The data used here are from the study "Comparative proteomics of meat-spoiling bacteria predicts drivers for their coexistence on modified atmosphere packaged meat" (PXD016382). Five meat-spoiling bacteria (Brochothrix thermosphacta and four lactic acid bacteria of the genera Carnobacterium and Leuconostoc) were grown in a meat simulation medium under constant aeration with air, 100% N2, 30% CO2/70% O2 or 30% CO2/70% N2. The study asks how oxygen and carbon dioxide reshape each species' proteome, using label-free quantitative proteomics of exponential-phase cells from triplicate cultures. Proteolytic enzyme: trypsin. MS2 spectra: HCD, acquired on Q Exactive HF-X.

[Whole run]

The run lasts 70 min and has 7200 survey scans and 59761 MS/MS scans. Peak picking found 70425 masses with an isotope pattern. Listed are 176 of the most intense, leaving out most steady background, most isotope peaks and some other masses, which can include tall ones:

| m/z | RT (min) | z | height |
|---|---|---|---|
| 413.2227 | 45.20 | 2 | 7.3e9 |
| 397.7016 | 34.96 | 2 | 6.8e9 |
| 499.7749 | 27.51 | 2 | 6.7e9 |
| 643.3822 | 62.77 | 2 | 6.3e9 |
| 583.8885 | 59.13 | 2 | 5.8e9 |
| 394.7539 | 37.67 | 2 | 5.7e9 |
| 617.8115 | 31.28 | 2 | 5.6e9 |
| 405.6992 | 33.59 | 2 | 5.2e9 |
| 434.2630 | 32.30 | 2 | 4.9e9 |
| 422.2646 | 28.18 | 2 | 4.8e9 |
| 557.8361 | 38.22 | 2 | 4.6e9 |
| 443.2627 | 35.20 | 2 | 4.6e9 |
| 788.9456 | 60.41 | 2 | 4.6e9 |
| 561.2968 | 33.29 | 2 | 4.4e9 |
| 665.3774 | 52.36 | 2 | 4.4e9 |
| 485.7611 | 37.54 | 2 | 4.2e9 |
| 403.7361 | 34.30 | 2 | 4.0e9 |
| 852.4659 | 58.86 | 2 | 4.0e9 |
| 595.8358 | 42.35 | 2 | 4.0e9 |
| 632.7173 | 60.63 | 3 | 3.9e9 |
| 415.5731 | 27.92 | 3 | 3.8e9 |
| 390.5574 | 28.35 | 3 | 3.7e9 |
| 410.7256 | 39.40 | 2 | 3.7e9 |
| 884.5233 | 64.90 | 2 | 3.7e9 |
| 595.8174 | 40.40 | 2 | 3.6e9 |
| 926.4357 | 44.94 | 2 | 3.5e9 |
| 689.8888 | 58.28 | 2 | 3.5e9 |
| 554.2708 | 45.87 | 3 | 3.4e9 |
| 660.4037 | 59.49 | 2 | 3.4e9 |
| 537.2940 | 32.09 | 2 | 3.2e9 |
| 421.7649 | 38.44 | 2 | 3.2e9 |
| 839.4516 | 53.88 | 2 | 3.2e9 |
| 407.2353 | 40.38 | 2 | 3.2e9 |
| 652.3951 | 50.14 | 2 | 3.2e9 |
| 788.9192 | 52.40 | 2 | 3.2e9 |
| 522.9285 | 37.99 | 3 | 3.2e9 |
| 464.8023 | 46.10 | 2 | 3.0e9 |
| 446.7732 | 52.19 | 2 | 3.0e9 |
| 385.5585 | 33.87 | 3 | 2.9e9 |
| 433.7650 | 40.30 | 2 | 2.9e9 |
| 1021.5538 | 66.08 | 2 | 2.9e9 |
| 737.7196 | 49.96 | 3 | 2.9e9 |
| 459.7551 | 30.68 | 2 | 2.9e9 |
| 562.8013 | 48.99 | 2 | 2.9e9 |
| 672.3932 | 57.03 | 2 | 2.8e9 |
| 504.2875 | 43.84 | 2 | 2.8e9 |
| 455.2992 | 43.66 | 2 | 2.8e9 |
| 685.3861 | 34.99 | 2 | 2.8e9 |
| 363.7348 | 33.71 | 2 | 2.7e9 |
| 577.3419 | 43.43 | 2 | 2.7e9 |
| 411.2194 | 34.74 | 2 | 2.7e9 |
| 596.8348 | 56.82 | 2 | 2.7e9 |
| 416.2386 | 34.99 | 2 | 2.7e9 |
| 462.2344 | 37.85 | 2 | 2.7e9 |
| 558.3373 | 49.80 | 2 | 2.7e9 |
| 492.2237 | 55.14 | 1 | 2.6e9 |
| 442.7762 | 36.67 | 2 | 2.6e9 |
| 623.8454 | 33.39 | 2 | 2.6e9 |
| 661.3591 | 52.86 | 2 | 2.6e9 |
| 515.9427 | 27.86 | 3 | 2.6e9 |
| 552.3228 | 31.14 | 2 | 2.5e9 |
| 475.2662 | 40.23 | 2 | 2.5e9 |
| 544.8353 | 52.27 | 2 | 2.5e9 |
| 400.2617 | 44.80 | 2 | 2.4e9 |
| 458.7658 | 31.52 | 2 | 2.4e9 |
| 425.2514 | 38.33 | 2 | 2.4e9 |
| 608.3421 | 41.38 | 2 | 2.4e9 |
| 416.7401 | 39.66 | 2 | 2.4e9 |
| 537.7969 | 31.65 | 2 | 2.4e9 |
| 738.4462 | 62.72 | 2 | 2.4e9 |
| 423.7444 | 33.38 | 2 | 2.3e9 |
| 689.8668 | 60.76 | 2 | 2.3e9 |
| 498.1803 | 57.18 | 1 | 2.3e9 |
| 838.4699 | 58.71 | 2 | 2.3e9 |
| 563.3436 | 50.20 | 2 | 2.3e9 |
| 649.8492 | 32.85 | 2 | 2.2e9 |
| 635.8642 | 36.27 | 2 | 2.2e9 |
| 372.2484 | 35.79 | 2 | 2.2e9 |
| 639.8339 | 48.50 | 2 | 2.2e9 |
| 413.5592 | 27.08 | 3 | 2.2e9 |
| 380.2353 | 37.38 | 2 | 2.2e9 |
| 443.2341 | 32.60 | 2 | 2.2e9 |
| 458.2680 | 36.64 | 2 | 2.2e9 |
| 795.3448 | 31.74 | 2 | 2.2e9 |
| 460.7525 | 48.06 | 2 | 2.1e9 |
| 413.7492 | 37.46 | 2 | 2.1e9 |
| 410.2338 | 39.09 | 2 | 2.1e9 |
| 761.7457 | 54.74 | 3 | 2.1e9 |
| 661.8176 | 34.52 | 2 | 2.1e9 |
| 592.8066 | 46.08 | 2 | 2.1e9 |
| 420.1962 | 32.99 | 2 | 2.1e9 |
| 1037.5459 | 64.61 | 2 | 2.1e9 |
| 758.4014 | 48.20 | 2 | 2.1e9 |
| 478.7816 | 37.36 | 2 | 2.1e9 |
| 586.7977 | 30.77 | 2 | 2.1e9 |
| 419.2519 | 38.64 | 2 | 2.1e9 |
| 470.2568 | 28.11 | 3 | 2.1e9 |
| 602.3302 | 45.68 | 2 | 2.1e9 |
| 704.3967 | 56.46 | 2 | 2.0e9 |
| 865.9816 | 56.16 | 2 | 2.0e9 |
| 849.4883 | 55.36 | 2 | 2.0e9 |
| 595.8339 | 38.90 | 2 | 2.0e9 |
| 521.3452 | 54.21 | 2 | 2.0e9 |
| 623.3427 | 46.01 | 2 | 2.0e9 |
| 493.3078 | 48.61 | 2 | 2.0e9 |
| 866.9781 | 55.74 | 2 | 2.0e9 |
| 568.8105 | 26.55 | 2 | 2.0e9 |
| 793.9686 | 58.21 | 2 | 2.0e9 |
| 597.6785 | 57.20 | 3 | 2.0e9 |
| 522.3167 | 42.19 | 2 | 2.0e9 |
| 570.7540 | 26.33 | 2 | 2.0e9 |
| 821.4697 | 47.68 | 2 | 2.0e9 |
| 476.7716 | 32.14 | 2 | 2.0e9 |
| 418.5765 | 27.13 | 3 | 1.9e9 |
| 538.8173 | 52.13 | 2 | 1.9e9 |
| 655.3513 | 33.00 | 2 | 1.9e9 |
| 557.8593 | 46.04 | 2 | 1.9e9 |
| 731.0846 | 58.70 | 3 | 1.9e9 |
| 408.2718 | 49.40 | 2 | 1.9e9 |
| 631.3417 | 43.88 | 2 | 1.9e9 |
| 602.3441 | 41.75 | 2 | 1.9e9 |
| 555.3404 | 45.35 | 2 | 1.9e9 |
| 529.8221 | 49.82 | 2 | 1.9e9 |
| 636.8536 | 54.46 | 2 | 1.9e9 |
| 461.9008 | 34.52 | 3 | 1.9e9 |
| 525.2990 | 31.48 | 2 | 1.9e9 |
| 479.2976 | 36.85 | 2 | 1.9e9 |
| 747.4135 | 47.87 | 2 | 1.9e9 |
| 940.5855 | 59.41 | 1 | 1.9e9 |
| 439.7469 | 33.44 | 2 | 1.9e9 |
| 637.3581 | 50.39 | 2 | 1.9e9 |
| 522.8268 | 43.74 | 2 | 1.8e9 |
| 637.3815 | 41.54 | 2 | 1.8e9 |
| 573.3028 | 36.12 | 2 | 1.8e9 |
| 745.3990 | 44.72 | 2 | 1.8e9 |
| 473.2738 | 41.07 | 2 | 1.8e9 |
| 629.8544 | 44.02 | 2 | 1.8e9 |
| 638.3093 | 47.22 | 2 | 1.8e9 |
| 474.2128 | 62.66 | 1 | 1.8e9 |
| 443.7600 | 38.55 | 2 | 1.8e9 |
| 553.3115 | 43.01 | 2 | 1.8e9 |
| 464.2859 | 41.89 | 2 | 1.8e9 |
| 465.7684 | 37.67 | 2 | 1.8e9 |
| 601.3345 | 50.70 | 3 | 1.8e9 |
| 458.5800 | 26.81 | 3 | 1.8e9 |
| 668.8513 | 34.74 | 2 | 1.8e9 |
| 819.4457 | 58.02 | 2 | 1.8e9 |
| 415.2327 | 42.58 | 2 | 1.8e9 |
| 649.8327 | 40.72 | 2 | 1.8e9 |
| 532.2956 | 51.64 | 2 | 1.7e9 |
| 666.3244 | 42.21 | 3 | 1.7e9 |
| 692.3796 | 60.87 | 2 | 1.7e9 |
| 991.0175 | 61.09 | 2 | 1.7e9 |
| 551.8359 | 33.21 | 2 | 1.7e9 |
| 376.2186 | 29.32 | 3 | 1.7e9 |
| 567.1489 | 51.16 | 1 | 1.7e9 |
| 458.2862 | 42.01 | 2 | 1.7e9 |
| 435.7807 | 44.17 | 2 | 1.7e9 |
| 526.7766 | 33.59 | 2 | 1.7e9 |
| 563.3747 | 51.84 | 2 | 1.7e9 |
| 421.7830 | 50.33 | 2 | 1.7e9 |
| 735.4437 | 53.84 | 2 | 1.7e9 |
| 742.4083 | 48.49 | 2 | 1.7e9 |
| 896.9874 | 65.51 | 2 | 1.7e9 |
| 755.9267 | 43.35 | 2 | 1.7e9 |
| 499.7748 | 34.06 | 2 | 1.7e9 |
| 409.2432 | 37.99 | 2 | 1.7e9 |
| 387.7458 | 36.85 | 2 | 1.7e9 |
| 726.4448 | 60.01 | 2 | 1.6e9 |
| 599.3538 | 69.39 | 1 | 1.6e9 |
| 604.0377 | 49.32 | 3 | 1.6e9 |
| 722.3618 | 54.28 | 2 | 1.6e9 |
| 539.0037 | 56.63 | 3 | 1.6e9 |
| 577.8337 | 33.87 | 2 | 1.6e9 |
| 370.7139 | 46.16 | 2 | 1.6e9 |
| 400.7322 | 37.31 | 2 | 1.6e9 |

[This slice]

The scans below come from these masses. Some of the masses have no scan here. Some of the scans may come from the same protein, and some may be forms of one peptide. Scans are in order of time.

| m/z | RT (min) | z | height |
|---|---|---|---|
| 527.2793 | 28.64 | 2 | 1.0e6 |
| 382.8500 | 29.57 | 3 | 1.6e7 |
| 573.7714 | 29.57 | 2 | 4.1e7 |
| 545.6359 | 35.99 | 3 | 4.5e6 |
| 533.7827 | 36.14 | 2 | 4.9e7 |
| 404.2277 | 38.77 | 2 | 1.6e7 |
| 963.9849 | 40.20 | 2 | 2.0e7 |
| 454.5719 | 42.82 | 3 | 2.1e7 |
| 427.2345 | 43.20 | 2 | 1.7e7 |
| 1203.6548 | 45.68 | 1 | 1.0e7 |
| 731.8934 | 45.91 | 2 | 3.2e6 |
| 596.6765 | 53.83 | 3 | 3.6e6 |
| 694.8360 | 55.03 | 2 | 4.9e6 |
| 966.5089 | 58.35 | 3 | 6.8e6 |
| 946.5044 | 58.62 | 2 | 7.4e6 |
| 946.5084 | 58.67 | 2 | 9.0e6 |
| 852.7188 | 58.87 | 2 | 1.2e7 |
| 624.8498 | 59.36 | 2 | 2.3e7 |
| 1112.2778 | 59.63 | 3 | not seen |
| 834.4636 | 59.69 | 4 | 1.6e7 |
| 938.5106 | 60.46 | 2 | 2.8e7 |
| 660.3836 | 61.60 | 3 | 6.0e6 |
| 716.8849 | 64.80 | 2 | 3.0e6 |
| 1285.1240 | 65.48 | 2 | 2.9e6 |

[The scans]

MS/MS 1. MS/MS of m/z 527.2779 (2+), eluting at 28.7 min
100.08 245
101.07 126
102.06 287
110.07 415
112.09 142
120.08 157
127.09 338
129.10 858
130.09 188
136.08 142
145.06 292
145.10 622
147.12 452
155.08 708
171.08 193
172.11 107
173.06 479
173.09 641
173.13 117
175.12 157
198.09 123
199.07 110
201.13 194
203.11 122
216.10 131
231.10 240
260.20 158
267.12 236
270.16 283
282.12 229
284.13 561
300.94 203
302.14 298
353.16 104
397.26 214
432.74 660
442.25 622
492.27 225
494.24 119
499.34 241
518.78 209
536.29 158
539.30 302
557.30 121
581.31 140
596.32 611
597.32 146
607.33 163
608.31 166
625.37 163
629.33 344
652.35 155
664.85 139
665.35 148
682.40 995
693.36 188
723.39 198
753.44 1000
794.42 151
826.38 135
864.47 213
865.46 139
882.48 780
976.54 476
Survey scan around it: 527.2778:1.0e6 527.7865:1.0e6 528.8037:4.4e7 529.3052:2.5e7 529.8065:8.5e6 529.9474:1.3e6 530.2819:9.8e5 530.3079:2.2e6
Annotated peaks: 175.12 is y1 +R, 581.31 is y5, 652.35 is y6 +A, 723.39 is y7 +A, 794.42 is y8 +A, 865.46 is y9 +A, 171.08 is b2-18, 112.09 is R-17 immonium, 136.08 is Y immonium
Possible identities: {"TSAAAAAYATR": "good"}

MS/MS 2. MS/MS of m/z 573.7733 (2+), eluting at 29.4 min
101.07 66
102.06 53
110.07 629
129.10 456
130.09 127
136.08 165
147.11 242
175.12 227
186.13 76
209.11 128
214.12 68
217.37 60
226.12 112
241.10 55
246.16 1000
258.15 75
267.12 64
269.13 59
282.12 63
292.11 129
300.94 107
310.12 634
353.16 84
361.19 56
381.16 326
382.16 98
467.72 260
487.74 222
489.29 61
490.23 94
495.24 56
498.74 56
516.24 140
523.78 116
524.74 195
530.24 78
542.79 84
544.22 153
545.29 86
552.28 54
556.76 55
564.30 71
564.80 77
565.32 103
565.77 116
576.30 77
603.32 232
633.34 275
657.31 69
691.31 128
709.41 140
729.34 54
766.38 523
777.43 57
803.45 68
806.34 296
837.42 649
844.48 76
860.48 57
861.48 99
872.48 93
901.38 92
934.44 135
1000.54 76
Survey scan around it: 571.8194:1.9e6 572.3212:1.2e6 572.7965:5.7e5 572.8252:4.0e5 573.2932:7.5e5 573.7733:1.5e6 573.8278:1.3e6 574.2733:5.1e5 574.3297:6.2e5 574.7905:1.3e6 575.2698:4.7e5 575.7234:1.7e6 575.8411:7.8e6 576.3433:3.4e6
Annotated peaks: 175.12 is y1 +R, 246.16 is y2 +A, 361.19 is y3 +D, 490.23 is y4 +E, 603.32 is y5 +I, 766.38 is y6 +Y, 837.42 is y7 +A, 487.74 is y8^2 +H, 310.12 is b3 +DGH, 381.16 is b4 +A, 544.22 is b5 +Y, 657.31 is b6 +I, 901.38 is b8 +ED, 292.11 is b3-18, 282.12 is a3, 353.16 is a4, 209.11 is int HA, 102.06 is E immonium, 110.07 is H immonium, 136.08 is Y immonium
Possible identities: {"DGHAYIEDAR": "firm"}

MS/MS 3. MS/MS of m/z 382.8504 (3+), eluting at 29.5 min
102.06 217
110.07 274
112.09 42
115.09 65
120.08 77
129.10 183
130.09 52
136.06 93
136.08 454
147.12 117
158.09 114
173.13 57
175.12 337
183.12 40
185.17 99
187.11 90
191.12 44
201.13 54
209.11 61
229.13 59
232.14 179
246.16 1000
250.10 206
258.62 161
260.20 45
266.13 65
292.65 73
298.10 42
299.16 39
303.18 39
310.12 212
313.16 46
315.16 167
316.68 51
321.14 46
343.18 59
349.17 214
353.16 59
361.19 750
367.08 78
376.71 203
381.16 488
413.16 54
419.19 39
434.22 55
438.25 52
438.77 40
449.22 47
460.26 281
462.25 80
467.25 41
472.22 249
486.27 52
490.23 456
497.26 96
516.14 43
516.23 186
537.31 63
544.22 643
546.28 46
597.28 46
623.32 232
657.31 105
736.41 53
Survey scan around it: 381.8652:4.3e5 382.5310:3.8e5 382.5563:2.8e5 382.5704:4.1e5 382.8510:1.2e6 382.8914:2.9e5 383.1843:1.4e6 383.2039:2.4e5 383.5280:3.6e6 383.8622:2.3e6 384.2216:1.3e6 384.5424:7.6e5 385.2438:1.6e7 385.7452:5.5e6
Same neutral mass as scan 2, at another charge and at about the same time. The peaks in common include scan 2's b3, b4, b5, b6, y1, y2, y3 and y4.
Annotated peaks: 175.12 is y1 +R, 246.16 is y2 +A, 361.19 is y3 +D, 490.23 is y4 +E, 310.12 is b3 +DGH, 381.16 is b4 +A, 544.22 is b5 +Y, 657.31 is b6 +I, 158.09 is y1-17, 229.13 is y2-17, 343.18 is y3-18, 472.22 is y4-18, 353.16 is a4, 516.23 is a5, 209.11 is int HA, 266.13 is int GHA, 102.06 is E immonium, 110.07 is H immonium, 112.09 is R-17 immonium, 136.08 is Y immonium
Possible identities: {"DGHAYIEDAR": "firm"}
Likely interfering peptide: M(+15.99)GAHIYVEGR (3+), giving 232.14 is y2, 413.16 is b4, 460.26 is y4, 623.32 is y5, 736.41 is y6

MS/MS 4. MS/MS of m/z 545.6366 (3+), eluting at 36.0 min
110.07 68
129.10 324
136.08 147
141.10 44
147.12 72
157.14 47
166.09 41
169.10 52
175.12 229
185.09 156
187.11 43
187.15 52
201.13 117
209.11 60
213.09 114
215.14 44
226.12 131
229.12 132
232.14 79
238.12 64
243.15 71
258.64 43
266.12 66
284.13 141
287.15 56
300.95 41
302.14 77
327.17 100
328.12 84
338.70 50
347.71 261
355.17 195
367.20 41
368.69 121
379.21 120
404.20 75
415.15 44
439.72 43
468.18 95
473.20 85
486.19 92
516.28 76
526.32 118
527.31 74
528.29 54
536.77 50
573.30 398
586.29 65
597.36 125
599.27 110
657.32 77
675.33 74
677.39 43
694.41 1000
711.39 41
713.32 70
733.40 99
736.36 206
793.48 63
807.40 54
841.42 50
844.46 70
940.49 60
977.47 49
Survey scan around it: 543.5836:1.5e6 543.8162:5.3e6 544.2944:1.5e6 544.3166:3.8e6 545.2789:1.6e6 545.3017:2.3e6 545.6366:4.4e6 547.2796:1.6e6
Annotated peaks: 175.12 is y1 +R, 526.32 is y4 +TIH, 597.36 is y5 +A, 694.41 is y6 +P, 347.71 is y6^2, 793.48 is y7 +V, 213.09 is b2 +DP, 328.12 is b3 +D, 415.15 is b4 +S, 486.19 is b5 +A, 599.27 is b6 +I, 713.32 is b7 +N, 841.42 is b8 +K, 940.49 is b9 +V, 677.39 is y6-17, 338.70 is y6-18^2, 468.18 is b5-18, 185.09 is a2, 141.10 is int PA-28, 169.10 is int PA, 187.15 is int TI-28, 215.14 is int TI, 243.15 is int NK, 110.07 is H immonium
Possible identities: {"DPDSAINKVPATIHR as its M+1 isotope": "firm"}

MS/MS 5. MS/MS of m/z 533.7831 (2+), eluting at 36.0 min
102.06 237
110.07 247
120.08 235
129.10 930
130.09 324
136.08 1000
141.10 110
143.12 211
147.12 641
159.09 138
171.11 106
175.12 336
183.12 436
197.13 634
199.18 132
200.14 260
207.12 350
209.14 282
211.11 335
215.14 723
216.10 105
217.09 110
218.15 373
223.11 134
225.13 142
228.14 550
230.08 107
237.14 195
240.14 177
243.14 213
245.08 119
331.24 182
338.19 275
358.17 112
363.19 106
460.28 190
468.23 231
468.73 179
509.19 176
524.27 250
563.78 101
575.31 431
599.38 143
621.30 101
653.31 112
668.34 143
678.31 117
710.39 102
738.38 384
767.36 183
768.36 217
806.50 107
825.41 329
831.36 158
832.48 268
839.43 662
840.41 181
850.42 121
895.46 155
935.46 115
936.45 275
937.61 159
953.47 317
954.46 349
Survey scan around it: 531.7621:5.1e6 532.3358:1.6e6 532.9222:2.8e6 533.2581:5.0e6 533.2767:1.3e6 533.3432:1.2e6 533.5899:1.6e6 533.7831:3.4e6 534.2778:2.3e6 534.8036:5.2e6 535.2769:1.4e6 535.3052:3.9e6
Annotated peaks: 147.12 is y1 +K, 218.15 is y2 +A, 331.24 is y3 +I, 460.28 is y4 +E, 575.31 is y5 +D, 738.38 is y6 +Y, 839.43 is y7 +T, 953.47 is y8 +N, 228.14 is b2 +LN, 129.10 is y1-18, 130.09 is y1-17, 935.46 is y8-18, 936.45 is y8-17, 468.23 is y8-18^2, 468.73 is y8-17^2, 211.11 is b2-17, 200.14 is a2, 358.17 is int DEI, 509.19 is int TYDE, 102.06 is E immonium, 136.08 is Y immonium
Possible identities: {"LNTYDEIAK": "firm"}
Likely interfering peptide: ELNDTEKNEWYR (3+), giving 175.12 is y1, 243.14 is b2, 338.19 is y2, 524.27 is y3, 653.31 is y4, 767.36 is y5, 895.46 is y6

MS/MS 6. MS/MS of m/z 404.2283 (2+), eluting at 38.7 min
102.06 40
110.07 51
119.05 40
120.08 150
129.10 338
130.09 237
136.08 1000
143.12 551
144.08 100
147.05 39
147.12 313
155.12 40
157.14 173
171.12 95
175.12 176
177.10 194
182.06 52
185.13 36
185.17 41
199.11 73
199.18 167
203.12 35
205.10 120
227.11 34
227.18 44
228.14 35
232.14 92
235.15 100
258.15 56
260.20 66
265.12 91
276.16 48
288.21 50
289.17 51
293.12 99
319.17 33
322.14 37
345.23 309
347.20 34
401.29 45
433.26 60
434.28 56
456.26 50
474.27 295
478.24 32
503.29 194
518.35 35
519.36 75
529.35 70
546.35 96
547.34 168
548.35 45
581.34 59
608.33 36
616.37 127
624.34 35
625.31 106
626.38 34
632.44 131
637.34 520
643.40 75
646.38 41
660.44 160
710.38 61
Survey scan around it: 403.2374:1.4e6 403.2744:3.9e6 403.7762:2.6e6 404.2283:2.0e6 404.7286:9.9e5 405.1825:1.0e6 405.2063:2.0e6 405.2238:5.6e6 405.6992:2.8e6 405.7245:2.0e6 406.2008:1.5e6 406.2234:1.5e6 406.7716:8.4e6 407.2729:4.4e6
Annotated peaks: 175.12 is y1 +R, 232.14 is y2 +G, 345.23 is y3 +I, 474.27 is y4 +E, 637.34 is y5 +Y, 319.17 is y5^2, 171.12 is b2 +GL, 456.26 is y4-18, 143.12 is a2, 102.06 is E immonium, 136.08 is Y immonium
Possible identities: {"GLYEIGR": "fair"}

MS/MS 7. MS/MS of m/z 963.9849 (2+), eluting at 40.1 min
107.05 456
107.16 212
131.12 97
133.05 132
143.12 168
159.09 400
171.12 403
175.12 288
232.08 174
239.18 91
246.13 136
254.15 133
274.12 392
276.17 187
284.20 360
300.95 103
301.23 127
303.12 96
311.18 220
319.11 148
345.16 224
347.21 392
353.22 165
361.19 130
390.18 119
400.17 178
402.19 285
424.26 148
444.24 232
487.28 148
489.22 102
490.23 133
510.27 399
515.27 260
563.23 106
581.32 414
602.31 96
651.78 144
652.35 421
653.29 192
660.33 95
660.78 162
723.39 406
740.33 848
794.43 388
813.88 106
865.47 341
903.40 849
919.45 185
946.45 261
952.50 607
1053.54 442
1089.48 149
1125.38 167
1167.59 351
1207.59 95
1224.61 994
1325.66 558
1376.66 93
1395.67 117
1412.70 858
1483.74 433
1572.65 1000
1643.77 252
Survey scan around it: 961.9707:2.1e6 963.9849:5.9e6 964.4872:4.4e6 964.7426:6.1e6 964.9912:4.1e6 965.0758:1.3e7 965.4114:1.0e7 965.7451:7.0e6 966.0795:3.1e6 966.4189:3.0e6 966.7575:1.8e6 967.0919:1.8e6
Against scan 1, this peptide measures about 873.41 Da heavier. Shared peaks include that scan's y1, y5, y6, y7, y8 and y9.
Annotated peaks: 175.12 is y1 +R, 276.17 is y2 +T, 347.21 is y3 +A, 510.27 is y4 +Y, 581.32 is y5 +A, 652.35 is y6 +A, 723.39 is y7 +A, 794.43 is y8 +A, 865.47 is y9 +A, 952.50 is y10 +S, 1053.54 is y11 +T, 1167.59 is y12 +N, 1224.61 is y13 +G, 1325.66 is y14 +T, 1412.70 is y15 +S, 1483.74 is y16 +A, 1643.77 is y17 +C(+57.02), 171.12 is b2 +AV, 284.20 is b3 +I, 444.24 is b4 +C(+57.02), 515.27 is b5 +A, 602.31 is b6 +S, 1207.59 is y13-17, 1395.67 is y15-17, 143.12 is a2, 487.28 is a5, 246.13 is int IC(+57.02)-28, 274.12 is int IC(+57.02), 319.11 is int C(+57.02)AS, 345.16 is int IC(+57.02)A, 133.05 is C(cam) immonium
Possible identities: {"AVIC(+57.02)ASTGNTSAAAAAYATR": "firm"}

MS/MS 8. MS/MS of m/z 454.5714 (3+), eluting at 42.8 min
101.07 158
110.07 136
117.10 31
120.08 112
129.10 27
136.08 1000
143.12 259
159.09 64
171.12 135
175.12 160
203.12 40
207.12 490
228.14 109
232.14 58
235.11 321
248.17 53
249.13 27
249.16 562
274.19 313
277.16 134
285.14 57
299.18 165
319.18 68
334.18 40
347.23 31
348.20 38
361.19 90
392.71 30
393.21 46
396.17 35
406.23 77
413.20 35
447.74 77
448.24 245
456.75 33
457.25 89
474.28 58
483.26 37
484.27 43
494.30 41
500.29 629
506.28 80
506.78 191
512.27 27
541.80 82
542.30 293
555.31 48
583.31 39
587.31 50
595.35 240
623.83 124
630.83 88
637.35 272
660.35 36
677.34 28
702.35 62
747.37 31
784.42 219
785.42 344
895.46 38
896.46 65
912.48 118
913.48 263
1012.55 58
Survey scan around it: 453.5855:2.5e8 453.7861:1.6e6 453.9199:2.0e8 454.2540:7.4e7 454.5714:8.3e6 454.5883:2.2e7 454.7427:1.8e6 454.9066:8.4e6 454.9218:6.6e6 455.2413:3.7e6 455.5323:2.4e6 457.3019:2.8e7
Annotated peaks: 175.12 is y1 +R, 232.14 is y2 +G, 361.19 is y3 +E, 474.28 is y4 +I, 660.35 is y5 +W, 587.31 is y9^2, 630.83 is y10^2 +S, 702.35 is b6, 457.25 is y4-17, 159.09 is W immonium
Possible identities: {"TSDRLEWIEGR": "good"}
Likely interfering peptide: IYAVQFHPEVR (3+), giving 274.19 is y2, 277.16 is b2, 348.20 is b3, 500.29 is y4, 637.35 is y5, 784.42 is y6, 912.48 is y7

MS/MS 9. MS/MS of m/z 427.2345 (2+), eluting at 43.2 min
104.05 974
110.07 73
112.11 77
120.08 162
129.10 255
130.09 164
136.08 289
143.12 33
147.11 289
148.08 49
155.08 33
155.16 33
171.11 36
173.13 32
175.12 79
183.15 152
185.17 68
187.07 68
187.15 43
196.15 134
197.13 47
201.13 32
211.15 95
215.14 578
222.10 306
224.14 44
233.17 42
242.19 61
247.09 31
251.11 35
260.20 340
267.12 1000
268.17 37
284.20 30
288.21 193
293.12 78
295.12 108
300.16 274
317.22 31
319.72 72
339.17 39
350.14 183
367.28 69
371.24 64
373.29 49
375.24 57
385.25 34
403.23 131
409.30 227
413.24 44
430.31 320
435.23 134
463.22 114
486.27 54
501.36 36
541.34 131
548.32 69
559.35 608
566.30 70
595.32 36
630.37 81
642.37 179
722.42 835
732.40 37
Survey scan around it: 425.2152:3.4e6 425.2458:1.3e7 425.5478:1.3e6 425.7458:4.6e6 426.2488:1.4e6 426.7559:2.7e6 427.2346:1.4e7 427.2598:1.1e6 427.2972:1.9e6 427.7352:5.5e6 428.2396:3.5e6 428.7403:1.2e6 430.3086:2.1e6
Annotated peaks: 147.11 is y1 +K, 260.20 is y2 +L, 373.29 is y3 +L, 430.31 is y4 +G, 559.35 is y5 +E, 722.42 is y6 +Y, 295.12 is b2 +MY, 129.10 is y1-18, 130.09 is y1-17, 242.19 is y2-18, 541.34 is y5-18, 267.12 is a2, 143.12 is int GL-28, 171.11 is int GL, 187.07 is int EG, 284.20 is int GLL, 293.12 is int YE, 300.16 is int EGL, 350.14 is int YEG, 413.24 is int EGLL, 463.22 is int YEGL, 104.05 is M immonium, 136.08 is Y immonium
Possible identities: {"MYEGLLK": "firm"}

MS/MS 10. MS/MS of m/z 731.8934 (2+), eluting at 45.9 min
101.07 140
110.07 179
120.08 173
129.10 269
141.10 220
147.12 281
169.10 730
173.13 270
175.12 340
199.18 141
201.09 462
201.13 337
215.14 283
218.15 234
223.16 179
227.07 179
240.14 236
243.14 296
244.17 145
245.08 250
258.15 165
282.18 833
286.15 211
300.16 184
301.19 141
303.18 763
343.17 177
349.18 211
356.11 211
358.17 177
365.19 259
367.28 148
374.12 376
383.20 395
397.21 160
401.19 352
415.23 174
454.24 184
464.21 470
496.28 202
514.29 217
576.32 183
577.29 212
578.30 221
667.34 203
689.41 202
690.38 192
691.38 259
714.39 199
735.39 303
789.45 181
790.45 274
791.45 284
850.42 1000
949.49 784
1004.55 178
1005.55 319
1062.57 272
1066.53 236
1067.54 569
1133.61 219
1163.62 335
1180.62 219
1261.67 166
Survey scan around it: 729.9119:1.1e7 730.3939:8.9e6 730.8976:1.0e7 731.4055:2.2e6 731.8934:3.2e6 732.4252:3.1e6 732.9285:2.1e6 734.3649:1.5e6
Annotated peaks: 175.12 is y1 +R, 735.39 is y6, 850.42 is y7 +N(+0.98), 949.49 is y8 +V, 1062.57 is y9 +L, 1163.62 is y10 +T, 201.09 is b2 +EA, 300.16 is b3 +V, 383.20 is b4-18, 496.28 is b5-18
Possible identities: {"EAVTLVN(+0.98)SVNPYR": "firm"}

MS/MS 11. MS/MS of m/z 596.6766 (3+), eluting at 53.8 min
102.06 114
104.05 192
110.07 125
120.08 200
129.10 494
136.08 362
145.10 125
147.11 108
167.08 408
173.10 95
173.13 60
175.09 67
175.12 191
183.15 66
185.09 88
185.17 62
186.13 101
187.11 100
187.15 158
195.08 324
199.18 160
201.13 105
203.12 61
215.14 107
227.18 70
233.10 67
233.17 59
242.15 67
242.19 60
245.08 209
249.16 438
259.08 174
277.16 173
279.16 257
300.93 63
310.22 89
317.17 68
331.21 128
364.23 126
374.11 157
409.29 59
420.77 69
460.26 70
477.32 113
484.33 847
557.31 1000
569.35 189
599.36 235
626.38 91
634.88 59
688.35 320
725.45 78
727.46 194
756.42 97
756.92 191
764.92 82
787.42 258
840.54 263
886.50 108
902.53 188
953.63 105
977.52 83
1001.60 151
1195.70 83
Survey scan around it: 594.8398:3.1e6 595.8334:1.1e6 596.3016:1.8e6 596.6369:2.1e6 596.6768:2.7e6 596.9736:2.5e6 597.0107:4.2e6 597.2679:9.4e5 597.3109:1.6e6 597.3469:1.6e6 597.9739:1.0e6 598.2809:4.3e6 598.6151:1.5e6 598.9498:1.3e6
Annotated peaks: 175.12 is y1 +R, 331.21 is y3 +VG, 460.26 is y4 +E, 557.31 is y5 +P, 279.16 is y5^2, 688.35 is y6 +M, 787.42 is y7 +V, 886.50 is y8 +V, 1195.70 is y11 +PIV, 277.16 is b2 +YI, 902.53 is b8, 1001.60 is b9 +V, 249.16 is a2, 310.22 is int PIV, 317.17 is int MGK, 409.29 is int PIVV, 102.06 is E immonium, 104.05 is M immonium, 136.08 is Y immonium
Possible identities: {"YIMGKPIVVVMPEVGR": "firm"}
Likely interfering peptide: EM(+15.99)DEEWLLKDPIVR (3+), giving 484.33 is y4, 599.36 is y5, 727.46 is y6, 840.54 is y7, 953.63 is y8

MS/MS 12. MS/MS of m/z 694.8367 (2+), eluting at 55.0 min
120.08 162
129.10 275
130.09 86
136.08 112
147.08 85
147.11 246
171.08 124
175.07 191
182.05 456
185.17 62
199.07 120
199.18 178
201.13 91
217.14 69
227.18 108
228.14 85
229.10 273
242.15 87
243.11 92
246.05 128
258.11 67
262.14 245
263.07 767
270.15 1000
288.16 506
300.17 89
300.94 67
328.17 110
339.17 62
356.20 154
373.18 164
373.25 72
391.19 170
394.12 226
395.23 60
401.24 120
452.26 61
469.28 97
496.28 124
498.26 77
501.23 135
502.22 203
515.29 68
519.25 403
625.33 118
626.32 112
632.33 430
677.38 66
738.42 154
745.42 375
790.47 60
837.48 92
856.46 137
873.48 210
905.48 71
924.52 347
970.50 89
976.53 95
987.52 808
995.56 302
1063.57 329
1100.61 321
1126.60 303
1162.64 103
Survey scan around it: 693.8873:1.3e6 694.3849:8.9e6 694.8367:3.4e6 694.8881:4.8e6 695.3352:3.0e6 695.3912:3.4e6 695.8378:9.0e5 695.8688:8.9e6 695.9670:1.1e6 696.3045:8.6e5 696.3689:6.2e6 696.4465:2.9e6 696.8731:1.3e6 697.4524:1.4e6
Annotated peaks: 147.11 is y1 +K, 395.23 is y3 +TF, 496.28 is y4 +T, 625.33 is y5 +E, 738.42 is y6 +L, 837.48 is y7 +V, 924.52 is y8 +S, 995.56 is y9 +A, 1126.60 is y10 +M, 263.07 is b2 +DM(+15.99), 394.12 is b3 +M, 129.10 is y1-18, 130.09 is y1-17, 199.07 is b2-64, 120.08 is F immonium
Possible identities: {"DM(+15.99)MASVLETTFK": "firm"}
Likely interfering peptide: SSLLNQLIQEDK (2+), giving 175.07 is b2, 262.14 is y2, 288.16 is b3, 391.19 is y3, 401.24 is b4, 515.29 is b5, 519.25 is y4, 632.33 is y5, 745.42 is y6, 873.48 is y7, 987.52 is y8, 1100.61 is y9

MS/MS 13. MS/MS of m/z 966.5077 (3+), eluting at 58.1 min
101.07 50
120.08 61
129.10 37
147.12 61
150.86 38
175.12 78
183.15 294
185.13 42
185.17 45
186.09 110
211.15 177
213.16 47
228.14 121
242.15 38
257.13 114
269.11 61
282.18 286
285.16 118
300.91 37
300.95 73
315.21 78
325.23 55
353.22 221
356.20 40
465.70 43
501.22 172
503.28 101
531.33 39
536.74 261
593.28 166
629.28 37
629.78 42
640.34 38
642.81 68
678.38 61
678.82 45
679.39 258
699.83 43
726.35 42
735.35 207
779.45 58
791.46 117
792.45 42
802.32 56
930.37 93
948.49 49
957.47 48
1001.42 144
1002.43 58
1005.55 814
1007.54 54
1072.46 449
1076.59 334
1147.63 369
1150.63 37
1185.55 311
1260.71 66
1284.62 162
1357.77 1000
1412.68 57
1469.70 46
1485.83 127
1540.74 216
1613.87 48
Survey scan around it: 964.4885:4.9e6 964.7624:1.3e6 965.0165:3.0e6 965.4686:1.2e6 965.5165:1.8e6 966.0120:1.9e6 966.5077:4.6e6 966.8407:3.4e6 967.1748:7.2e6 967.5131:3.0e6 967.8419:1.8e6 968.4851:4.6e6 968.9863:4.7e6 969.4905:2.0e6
Annotated peaks: 175.12 is y1 +R, 531.33 is y5, 779.45 is y7 +TF, 1005.55 is y9 +PE, 503.28 is y9^2, 1076.59 is y10 +A, 1147.63 is y11 +A, 1260.71 is y12 +I, 1357.77 is y13 +P, 679.39 is y13^2, 1485.83 is y15 +GA, 1613.87 is y16 +Q, 269.11 is b2 +MH, 802.32 is b7, 465.70 is b9^2 +GA, 1001.42 is b10 +A, 501.22 is b10^2, 1072.46 is b11 +A, 536.74 is b11^2, 1185.55 is b12 +I, 593.28 is b12^2, 1284.62 is b13 +V, 642.81 is b13^2, 1412.68 is b14 +Q, 1469.70 is b15 +G, 735.35 is b15^2, 1540.74 is b16 +A, 726.35 is b15-18^2, 183.15 is int PI-28, 185.13 is int AI, 185.17 is int IV-28, 186.09 is int QG, 211.15 is int PI, 213.16 is int IV, 228.14 is int VQ, 257.13 is int QGA, 282.18 is int API, 285.16 is int VQG, 353.22 is int APIA, 356.20 is int VQGA, 101.07 is Q immonium, 120.08 is F immonium
Possible identities: {"MHGFEAEGAAAIVQGAPIAAPETFATAIR": "firm"}

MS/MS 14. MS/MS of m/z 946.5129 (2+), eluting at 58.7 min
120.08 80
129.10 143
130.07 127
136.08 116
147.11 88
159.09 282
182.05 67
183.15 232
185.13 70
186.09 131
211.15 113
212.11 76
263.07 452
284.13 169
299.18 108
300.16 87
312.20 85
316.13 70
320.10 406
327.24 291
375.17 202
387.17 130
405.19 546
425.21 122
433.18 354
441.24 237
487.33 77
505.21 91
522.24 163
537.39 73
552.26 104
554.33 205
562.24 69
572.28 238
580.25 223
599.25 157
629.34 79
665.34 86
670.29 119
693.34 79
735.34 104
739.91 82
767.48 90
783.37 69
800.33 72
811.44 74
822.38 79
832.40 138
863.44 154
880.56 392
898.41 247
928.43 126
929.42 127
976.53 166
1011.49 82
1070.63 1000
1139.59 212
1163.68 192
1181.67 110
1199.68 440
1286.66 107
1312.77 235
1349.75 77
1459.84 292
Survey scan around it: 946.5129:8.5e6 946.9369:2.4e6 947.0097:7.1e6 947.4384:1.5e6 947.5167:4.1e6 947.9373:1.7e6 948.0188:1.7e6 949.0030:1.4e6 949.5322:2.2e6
Annotated peaks: 147.11 is y1 +K, 487.33 is y5, 1070.63 is y12, 1199.68 is y13 +E, 1312.77 is y14 +I, 1459.84 is y15 +F, 263.07 is b2 +M(+15.99)D, 320.10 is b3 +G, 433.18 is b4 +I, 580.25 is b5 +F, 693.34 is b6 +I, 822.38 is b7 +E, 129.10 is y1-18, 1181.67 is y13-18, 562.24 is b5-18, 629.34 is b6-64, 405.19 is a4, 552.26 is a5, 665.34 is a6, 284.13 is int EPG, 120.08 is F immonium
Possible identities: {"M(+15.99)DGIFIEPGSAASLAGVIK": "good"}

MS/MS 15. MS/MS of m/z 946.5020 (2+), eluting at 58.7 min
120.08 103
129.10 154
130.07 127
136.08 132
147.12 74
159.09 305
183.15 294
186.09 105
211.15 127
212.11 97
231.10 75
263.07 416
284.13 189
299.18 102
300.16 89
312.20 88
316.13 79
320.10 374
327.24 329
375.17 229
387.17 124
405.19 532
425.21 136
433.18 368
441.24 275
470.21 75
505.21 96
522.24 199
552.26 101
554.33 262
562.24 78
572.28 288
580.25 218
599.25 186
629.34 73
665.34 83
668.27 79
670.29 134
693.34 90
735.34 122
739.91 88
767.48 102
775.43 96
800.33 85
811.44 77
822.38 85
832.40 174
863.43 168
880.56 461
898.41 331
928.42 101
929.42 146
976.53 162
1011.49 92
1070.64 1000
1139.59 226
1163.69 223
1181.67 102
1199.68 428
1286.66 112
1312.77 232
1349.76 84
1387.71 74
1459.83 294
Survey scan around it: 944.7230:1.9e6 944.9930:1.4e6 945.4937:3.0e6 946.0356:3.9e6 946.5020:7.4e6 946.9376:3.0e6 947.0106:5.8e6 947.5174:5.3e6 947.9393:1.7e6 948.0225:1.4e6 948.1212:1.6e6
The same precursor as scan 14 and at about the same time. The peaks in common include scan 14's b5, b6, b7, y1, y12, y13, y14 and y15.
Annotated peaks: 147.12 is y1 +K, 1070.64 is y12, 1199.68 is y13 +E, 1312.77 is y14 +I, 1459.83 is y15 +F, 263.07 is b2 +M(+15.99)D, 320.10 is b3 +G, 433.18 is b4 +I, 580.25 is b5 +F, 693.34 is b6 +I, 822.38 is b7 +E, 129.10 is y1-18, 1181.67 is y13-18, 562.24 is b5-18, 629.34 is b6-64, 405.19 is a4, 552.26 is a5, 665.34 is a6, 284.13 is int EPG, 120.08 is F immonium
Possible identities: {"M(+15.99)DGIFIEPGSAASLAGVIK": "good"}

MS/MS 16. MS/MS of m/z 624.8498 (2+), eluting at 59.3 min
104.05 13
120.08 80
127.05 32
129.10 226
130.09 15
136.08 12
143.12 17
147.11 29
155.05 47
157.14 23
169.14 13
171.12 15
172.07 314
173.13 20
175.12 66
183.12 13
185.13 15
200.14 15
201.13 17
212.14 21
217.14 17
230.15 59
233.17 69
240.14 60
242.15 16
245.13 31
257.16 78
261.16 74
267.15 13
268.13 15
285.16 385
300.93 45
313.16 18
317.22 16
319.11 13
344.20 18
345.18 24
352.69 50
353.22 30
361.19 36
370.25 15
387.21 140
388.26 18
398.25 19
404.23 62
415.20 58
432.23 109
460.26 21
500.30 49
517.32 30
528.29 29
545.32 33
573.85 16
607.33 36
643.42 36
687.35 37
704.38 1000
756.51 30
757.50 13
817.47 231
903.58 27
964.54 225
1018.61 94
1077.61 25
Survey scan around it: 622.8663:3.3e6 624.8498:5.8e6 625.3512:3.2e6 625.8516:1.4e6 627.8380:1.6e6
Annotated peaks: 175.12 is y1 +R, 361.19 is y3 +GE, 460.26 is y4 +V, 607.33 is y5 +F, 704.38 is y6 +P, 352.69 is y6^2, 817.47 is y7 +I, 964.54 is y8 +F, 172.07 is b2 +GN, 285.16 is b3 +L, 432.23 is b4 +F, 545.32 is b5 +I, 687.35 is y6-17, 155.05 is b2-17, 267.15 is b3-18, 268.13 is b3-17, 415.20 is b4-17, 528.29 is b5-17, 257.16 is a3, 404.23 is a4, 517.32 is a5, 217.14 is int PF-28, 233.17 is int LF-28, 245.13 is int PF, 261.16 is int LF, 344.20 is int PFV, 120.08 is F immonium
Possible identities: {"GNLFIPFVGER": "firm"}

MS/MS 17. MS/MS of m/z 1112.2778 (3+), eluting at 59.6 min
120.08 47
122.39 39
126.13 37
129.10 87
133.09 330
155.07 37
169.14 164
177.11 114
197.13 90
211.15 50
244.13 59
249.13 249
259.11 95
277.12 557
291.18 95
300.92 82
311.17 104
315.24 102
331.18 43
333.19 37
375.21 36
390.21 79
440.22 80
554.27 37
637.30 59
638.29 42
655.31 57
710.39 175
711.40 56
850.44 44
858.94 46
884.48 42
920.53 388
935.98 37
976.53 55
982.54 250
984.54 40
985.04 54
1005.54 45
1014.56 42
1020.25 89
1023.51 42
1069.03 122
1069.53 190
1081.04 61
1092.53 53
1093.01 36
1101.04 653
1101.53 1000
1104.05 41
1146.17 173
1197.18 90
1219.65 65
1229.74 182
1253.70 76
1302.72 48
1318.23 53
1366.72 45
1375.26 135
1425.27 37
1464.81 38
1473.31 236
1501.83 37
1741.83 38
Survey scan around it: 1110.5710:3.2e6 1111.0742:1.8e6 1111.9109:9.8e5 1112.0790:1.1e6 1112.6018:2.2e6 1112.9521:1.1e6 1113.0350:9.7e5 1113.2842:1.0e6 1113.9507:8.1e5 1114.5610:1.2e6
Annotated peaks: 710.39 is y6, 920.53 is y8 +PL, 1229.74 is y11 +PLV, 1501.83 is y14 +GNT, 884.48 is y16^2 +HE, 984.54 is y18^2 +SL, 1146.17 is y21^2 +PLL, 1253.70 is y23^2 +NT, 1318.23 is y24^2 +E, 1375.26 is y25^2 +N, 1473.31 is y27^2 +PV, 982.54 is y27^3, 277.12 is b2 +EF, 390.21 is b3 +L, 129.10 is y1-18, 1366.72 is y25-17^2, 1464.81 is y27-17^2, 259.11 is b2-18, 249.13 is a2, 311.17 is int PVN, 440.22 is int PVNE, 554.27 is int PVNEN, 655.31 is int PVNENT, 120.08 is F immonium, 985.04 is y18^2 M+1
Possible identities: {"EFLPVNENTPLLSLHEGNTPLVPLPHLSEK": "good"}

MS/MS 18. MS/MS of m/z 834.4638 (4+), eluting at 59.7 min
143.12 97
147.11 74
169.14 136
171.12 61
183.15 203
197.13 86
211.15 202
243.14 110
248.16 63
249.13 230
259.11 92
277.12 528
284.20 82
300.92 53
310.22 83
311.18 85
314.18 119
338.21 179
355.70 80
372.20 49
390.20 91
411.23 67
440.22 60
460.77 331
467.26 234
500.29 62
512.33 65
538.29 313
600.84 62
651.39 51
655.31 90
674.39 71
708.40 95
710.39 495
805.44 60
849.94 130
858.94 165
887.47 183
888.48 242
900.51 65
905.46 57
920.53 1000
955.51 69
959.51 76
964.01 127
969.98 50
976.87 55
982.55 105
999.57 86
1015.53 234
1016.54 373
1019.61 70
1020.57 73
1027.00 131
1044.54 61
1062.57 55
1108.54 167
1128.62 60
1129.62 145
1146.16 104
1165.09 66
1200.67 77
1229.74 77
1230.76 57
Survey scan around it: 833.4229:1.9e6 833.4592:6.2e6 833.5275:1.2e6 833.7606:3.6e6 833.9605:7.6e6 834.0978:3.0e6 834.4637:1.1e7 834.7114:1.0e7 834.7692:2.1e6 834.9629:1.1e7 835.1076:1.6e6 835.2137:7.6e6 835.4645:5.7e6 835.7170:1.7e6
Same neutral mass as scan 17, at another charge and at about the same time. Shared peaks include scan 17's b2, y6, y8, y11, y21^2 and y27^3.
Annotated peaks: 147.11 is y1 +K, 710.39 is y6, 355.70 is y6^2, 920.53 is y8 +PL, 460.77 is y8^2, 1019.61 is y9 +V, 1229.74 is y11 +PL, 1146.16 is y21^2, 982.55 is y27^3, 277.12 is b2 +EF, 259.11 is b2-18, 372.20 is b3-18, 1044.54 is b19-18^2, 249.13 is a2, 310.22 is int LPV, 311.18 is int PVN, 440.22 is int PVNE, 655.31 is int PVNENT
Possible identities: {"EFLPVNENTPLLSLHEGNTPLVPLPHLSEK": "good"}

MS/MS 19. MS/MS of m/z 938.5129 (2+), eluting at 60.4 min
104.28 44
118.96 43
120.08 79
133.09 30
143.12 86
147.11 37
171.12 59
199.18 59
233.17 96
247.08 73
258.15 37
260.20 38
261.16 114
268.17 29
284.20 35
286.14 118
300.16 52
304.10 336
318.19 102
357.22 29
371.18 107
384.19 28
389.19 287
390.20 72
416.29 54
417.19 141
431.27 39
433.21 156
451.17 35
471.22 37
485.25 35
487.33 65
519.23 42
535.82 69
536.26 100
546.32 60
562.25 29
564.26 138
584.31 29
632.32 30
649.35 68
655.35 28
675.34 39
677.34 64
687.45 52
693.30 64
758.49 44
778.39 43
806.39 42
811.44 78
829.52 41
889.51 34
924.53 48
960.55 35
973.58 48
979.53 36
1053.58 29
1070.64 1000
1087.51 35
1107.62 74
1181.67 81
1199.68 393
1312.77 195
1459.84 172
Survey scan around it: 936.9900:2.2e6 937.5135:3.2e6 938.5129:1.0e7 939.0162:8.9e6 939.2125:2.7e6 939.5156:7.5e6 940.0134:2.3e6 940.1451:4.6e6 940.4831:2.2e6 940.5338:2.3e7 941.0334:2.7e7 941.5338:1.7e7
Relative to scan 15, the neutral mass is about 15.98 Da lighter. The peaks in common include that scan's y1, y12, y13, y14 and y15. Moved by the same mass: that scan's b7 to 806.39.
Annotated peaks: 147.11 is y1 +K, 260.20 is y2 +I, 416.29 is y4 +GV, 487.33 is y5 +A, 687.45 is y7 +SL, 758.49 is y8 +A, 829.52 is y9 +A, 973.58 is y11 +GS, 1070.64 is y12 +P, 535.82 is y12^2, 1199.68 is y13 +E, 1312.77 is y14 +I, 1459.84 is y15 +F, 247.08 is b2 +MD, 304.10 is b3 +G, 417.19 is b4 +I, 564.26 is b5 +F, 677.34 is b6 +I, 806.39 is b7 +E, 1181.67 is y13-18, 389.19 is a4, 649.35 is a6, 778.39 is a7, 143.12 is int GI-28, 171.12 is int GI, 233.17 is int IF-28, 261.16 is int IF, 286.14 is int DGI, 318.19 is int GIF, 384.19 is int PGSAA, 390.20 is int FIE, 431.27 is int GIFI, 433.21 is int DGIF, 471.22 is int PGSAAS, 120.08 is F immonium
Possible identities: {"MDGIFIEPGSAASLAGVIK": "firm"}

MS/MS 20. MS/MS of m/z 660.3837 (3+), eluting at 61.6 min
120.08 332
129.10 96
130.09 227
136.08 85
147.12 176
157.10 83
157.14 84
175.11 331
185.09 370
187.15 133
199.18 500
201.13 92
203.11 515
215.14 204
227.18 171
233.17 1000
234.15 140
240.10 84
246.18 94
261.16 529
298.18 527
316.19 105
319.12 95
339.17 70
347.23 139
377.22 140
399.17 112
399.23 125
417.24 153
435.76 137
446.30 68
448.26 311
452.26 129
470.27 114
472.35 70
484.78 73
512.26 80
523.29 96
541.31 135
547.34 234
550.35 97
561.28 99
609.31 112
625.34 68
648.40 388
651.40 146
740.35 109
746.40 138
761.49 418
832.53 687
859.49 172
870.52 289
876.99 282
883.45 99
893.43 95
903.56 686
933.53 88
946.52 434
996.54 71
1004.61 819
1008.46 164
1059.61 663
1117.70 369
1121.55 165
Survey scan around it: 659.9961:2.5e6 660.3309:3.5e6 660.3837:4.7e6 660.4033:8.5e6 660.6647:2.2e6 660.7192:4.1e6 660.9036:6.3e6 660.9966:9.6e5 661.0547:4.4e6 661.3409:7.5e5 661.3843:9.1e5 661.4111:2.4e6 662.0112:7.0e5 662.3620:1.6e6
Annotated peaks: 147.12 is y1 +K, 246.18 is y2 +V, 472.35 is y4 +II, 870.52 is y7 +PWD, 435.76 is y7^2, 876.99 is y14^2, 933.53 is y15^2 +L, 227.18 is b2 +LL, 417.24 is b7^2, 996.54 is b8 +Y, 129.10 is y1-18, 130.09 is y1-17, 452.26 is b4-17, 199.18 is a2, 136.08 is Y immonium
Possible identities: {"LLNQLNHYLPWDIIVK": "firm"}
Likely interfering peptide: TTLTAAITTVLSK (2+), giving 203.11 is b2, 234.15 is y2, 316.19 is b3, 347.23 is y3, 446.30 is y4, 648.40 is y6, 761.49 is y7, 832.53 is y8, 903.56 is y9, 1004.61 is y10, 1117.70 is y11

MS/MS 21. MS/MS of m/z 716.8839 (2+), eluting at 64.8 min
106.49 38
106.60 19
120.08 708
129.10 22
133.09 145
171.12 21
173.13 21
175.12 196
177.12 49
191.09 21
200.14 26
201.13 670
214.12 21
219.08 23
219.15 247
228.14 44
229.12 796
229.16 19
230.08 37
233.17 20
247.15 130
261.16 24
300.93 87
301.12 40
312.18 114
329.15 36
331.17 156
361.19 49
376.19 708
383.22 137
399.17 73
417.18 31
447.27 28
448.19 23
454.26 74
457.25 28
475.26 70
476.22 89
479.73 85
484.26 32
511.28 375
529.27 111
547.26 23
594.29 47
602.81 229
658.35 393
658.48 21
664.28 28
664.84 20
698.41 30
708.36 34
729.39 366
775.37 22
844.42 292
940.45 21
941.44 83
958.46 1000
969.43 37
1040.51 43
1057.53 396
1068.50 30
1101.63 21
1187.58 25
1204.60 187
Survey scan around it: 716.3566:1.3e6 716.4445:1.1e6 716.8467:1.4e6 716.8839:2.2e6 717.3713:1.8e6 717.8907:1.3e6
Annotated peaks: none
Possible identities: no peptide assigned

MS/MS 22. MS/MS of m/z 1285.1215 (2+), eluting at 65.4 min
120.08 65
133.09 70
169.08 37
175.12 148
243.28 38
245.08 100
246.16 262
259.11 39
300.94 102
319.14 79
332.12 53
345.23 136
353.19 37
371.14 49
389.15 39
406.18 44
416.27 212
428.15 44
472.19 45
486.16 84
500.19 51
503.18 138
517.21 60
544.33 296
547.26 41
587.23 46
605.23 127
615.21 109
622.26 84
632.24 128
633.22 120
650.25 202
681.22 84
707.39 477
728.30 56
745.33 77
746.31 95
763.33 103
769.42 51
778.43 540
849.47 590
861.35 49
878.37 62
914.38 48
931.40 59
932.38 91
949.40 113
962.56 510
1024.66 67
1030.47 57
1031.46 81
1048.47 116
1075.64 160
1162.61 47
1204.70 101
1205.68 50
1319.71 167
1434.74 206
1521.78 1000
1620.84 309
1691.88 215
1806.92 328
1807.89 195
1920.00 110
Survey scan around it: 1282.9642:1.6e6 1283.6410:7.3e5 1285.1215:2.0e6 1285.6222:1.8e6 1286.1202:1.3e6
Annotated peaks: 175.12 is y1 +R, 246.16 is y2 +A, 345.23 is y3 +V, 416.27 is y4 +A, 544.33 is y5 +Q, 707.39 is y6 +Y, 778.43 is y7 +A, 849.47 is y8 +A, 962.56 is y9 +L, 1075.64 is y10 +I, 1204.70 is y11 +E, 1319.71 is y12 +D, 1434.74 is y13 +D, 1521.78 is y14 +S, 1620.84 is y15 +V, 1691.88 is y16 +A, 1806.92 is y17 +D, 1920.00 is y18 +I, 245.08 is b2 +DE, 332.12 is b3 +S, 503.18 is b5 +NG, 650.25 is b6 +F, 763.33 is b7 +I, 878.37 is b8 +D, 949.40 is b9 +A, 1048.47 is b10 +V, 428.15 is b4-18, 632.24 is b6-18, 633.22 is b6-17, 745.33 is b7-18, 746.31 is b7-17, 861.35 is b8-17, 931.40 is b9-18, 932.38 is b9-17, 622.26 is a6, 259.11 is int SNG, 319.14 is int NGF, 406.18 is int SNGF, 120.08 is F immonium
Possible identities: {"DESNGFIDAVSDDEILAAYQAVAR": "firm"}

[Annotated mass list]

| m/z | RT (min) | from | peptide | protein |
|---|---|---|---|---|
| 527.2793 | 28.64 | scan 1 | TSAAAAAYATR | thrC |
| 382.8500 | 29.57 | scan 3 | DGHAYIEDAR | murF |
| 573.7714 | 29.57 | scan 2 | DGHAYIEDAR | murF |
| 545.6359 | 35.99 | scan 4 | DPDSAINKVPATIHR as its M+1 isotope | thrC |
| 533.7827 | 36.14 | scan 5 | LNTYDEIAK | thrC |
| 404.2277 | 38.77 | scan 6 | GLYEIGR (uncertain) | murF, if the peptide is right |
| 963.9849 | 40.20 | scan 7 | AVIC(+57.02)ASTGNTSAAAAAYATR | thrC |
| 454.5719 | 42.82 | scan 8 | TSDRLEWIEGR | murF |
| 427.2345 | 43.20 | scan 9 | MYEGLLK | thrC |
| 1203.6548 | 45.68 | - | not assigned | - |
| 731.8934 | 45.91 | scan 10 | EAVTLVN(+0.98)SVNPYR | thrC |
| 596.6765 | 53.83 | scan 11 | YIMGKPIVVVMPEVGR | Esterase (A0A1D2LPE5) |
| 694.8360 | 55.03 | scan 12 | DM(+15.99)MASVLETTFK | murF |
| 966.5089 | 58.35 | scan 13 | MHGFEAEGAAAIVQGAPIAAPETFATAIR | thrC |
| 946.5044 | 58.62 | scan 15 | M(+15.99)DGIFIEPGSAASLAGVIK | thrC |
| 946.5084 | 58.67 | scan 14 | M(+15.99)DGIFIEPGSAASLAGVIK | thrC |
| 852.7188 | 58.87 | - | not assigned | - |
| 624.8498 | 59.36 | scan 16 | GNLFIPFVGER | murF |
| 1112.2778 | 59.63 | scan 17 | EFLPVNENTPLLSLHEGNTPLVPLPHLSEK | thrC |
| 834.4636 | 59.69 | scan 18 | EFLPVNENTPLLSLHEGNTPLVPLPHLSEK | thrC |
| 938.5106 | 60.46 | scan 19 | MDGIFIEPGSAASLAGVIK | thrC |
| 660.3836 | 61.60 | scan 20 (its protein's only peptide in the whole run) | LLNQLNHYLPWDIIVK | truA (rests on one peptide) |
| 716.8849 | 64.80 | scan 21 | not assigned | - |
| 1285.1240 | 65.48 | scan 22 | DESNGFIDAVSDDEILAAYQAVAR | thrC |

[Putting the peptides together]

- Scans 1, 4, 5, 7, 9, 10, 13, 14, 15, 17, 18, 19 and 22: 10 peptides of Threonine synthase (thrC, A0A1D2LFQ4). These scans cover residues 1-7, 11-40, 77-96, 146-158, 211-239, 254-296 and 320-343 of its 351 residues.
- Scans 2, 3, 8, 12 and 16: 4 peptides of UDP-N-acetylmuramoyl-tripeptide--D-alanyl-D-alanine ligase (murF, A0A291C1D6). These scans cover residues 37-57, 119-130 and 313-323 of its 453 residues. Scan 6 may belong here too.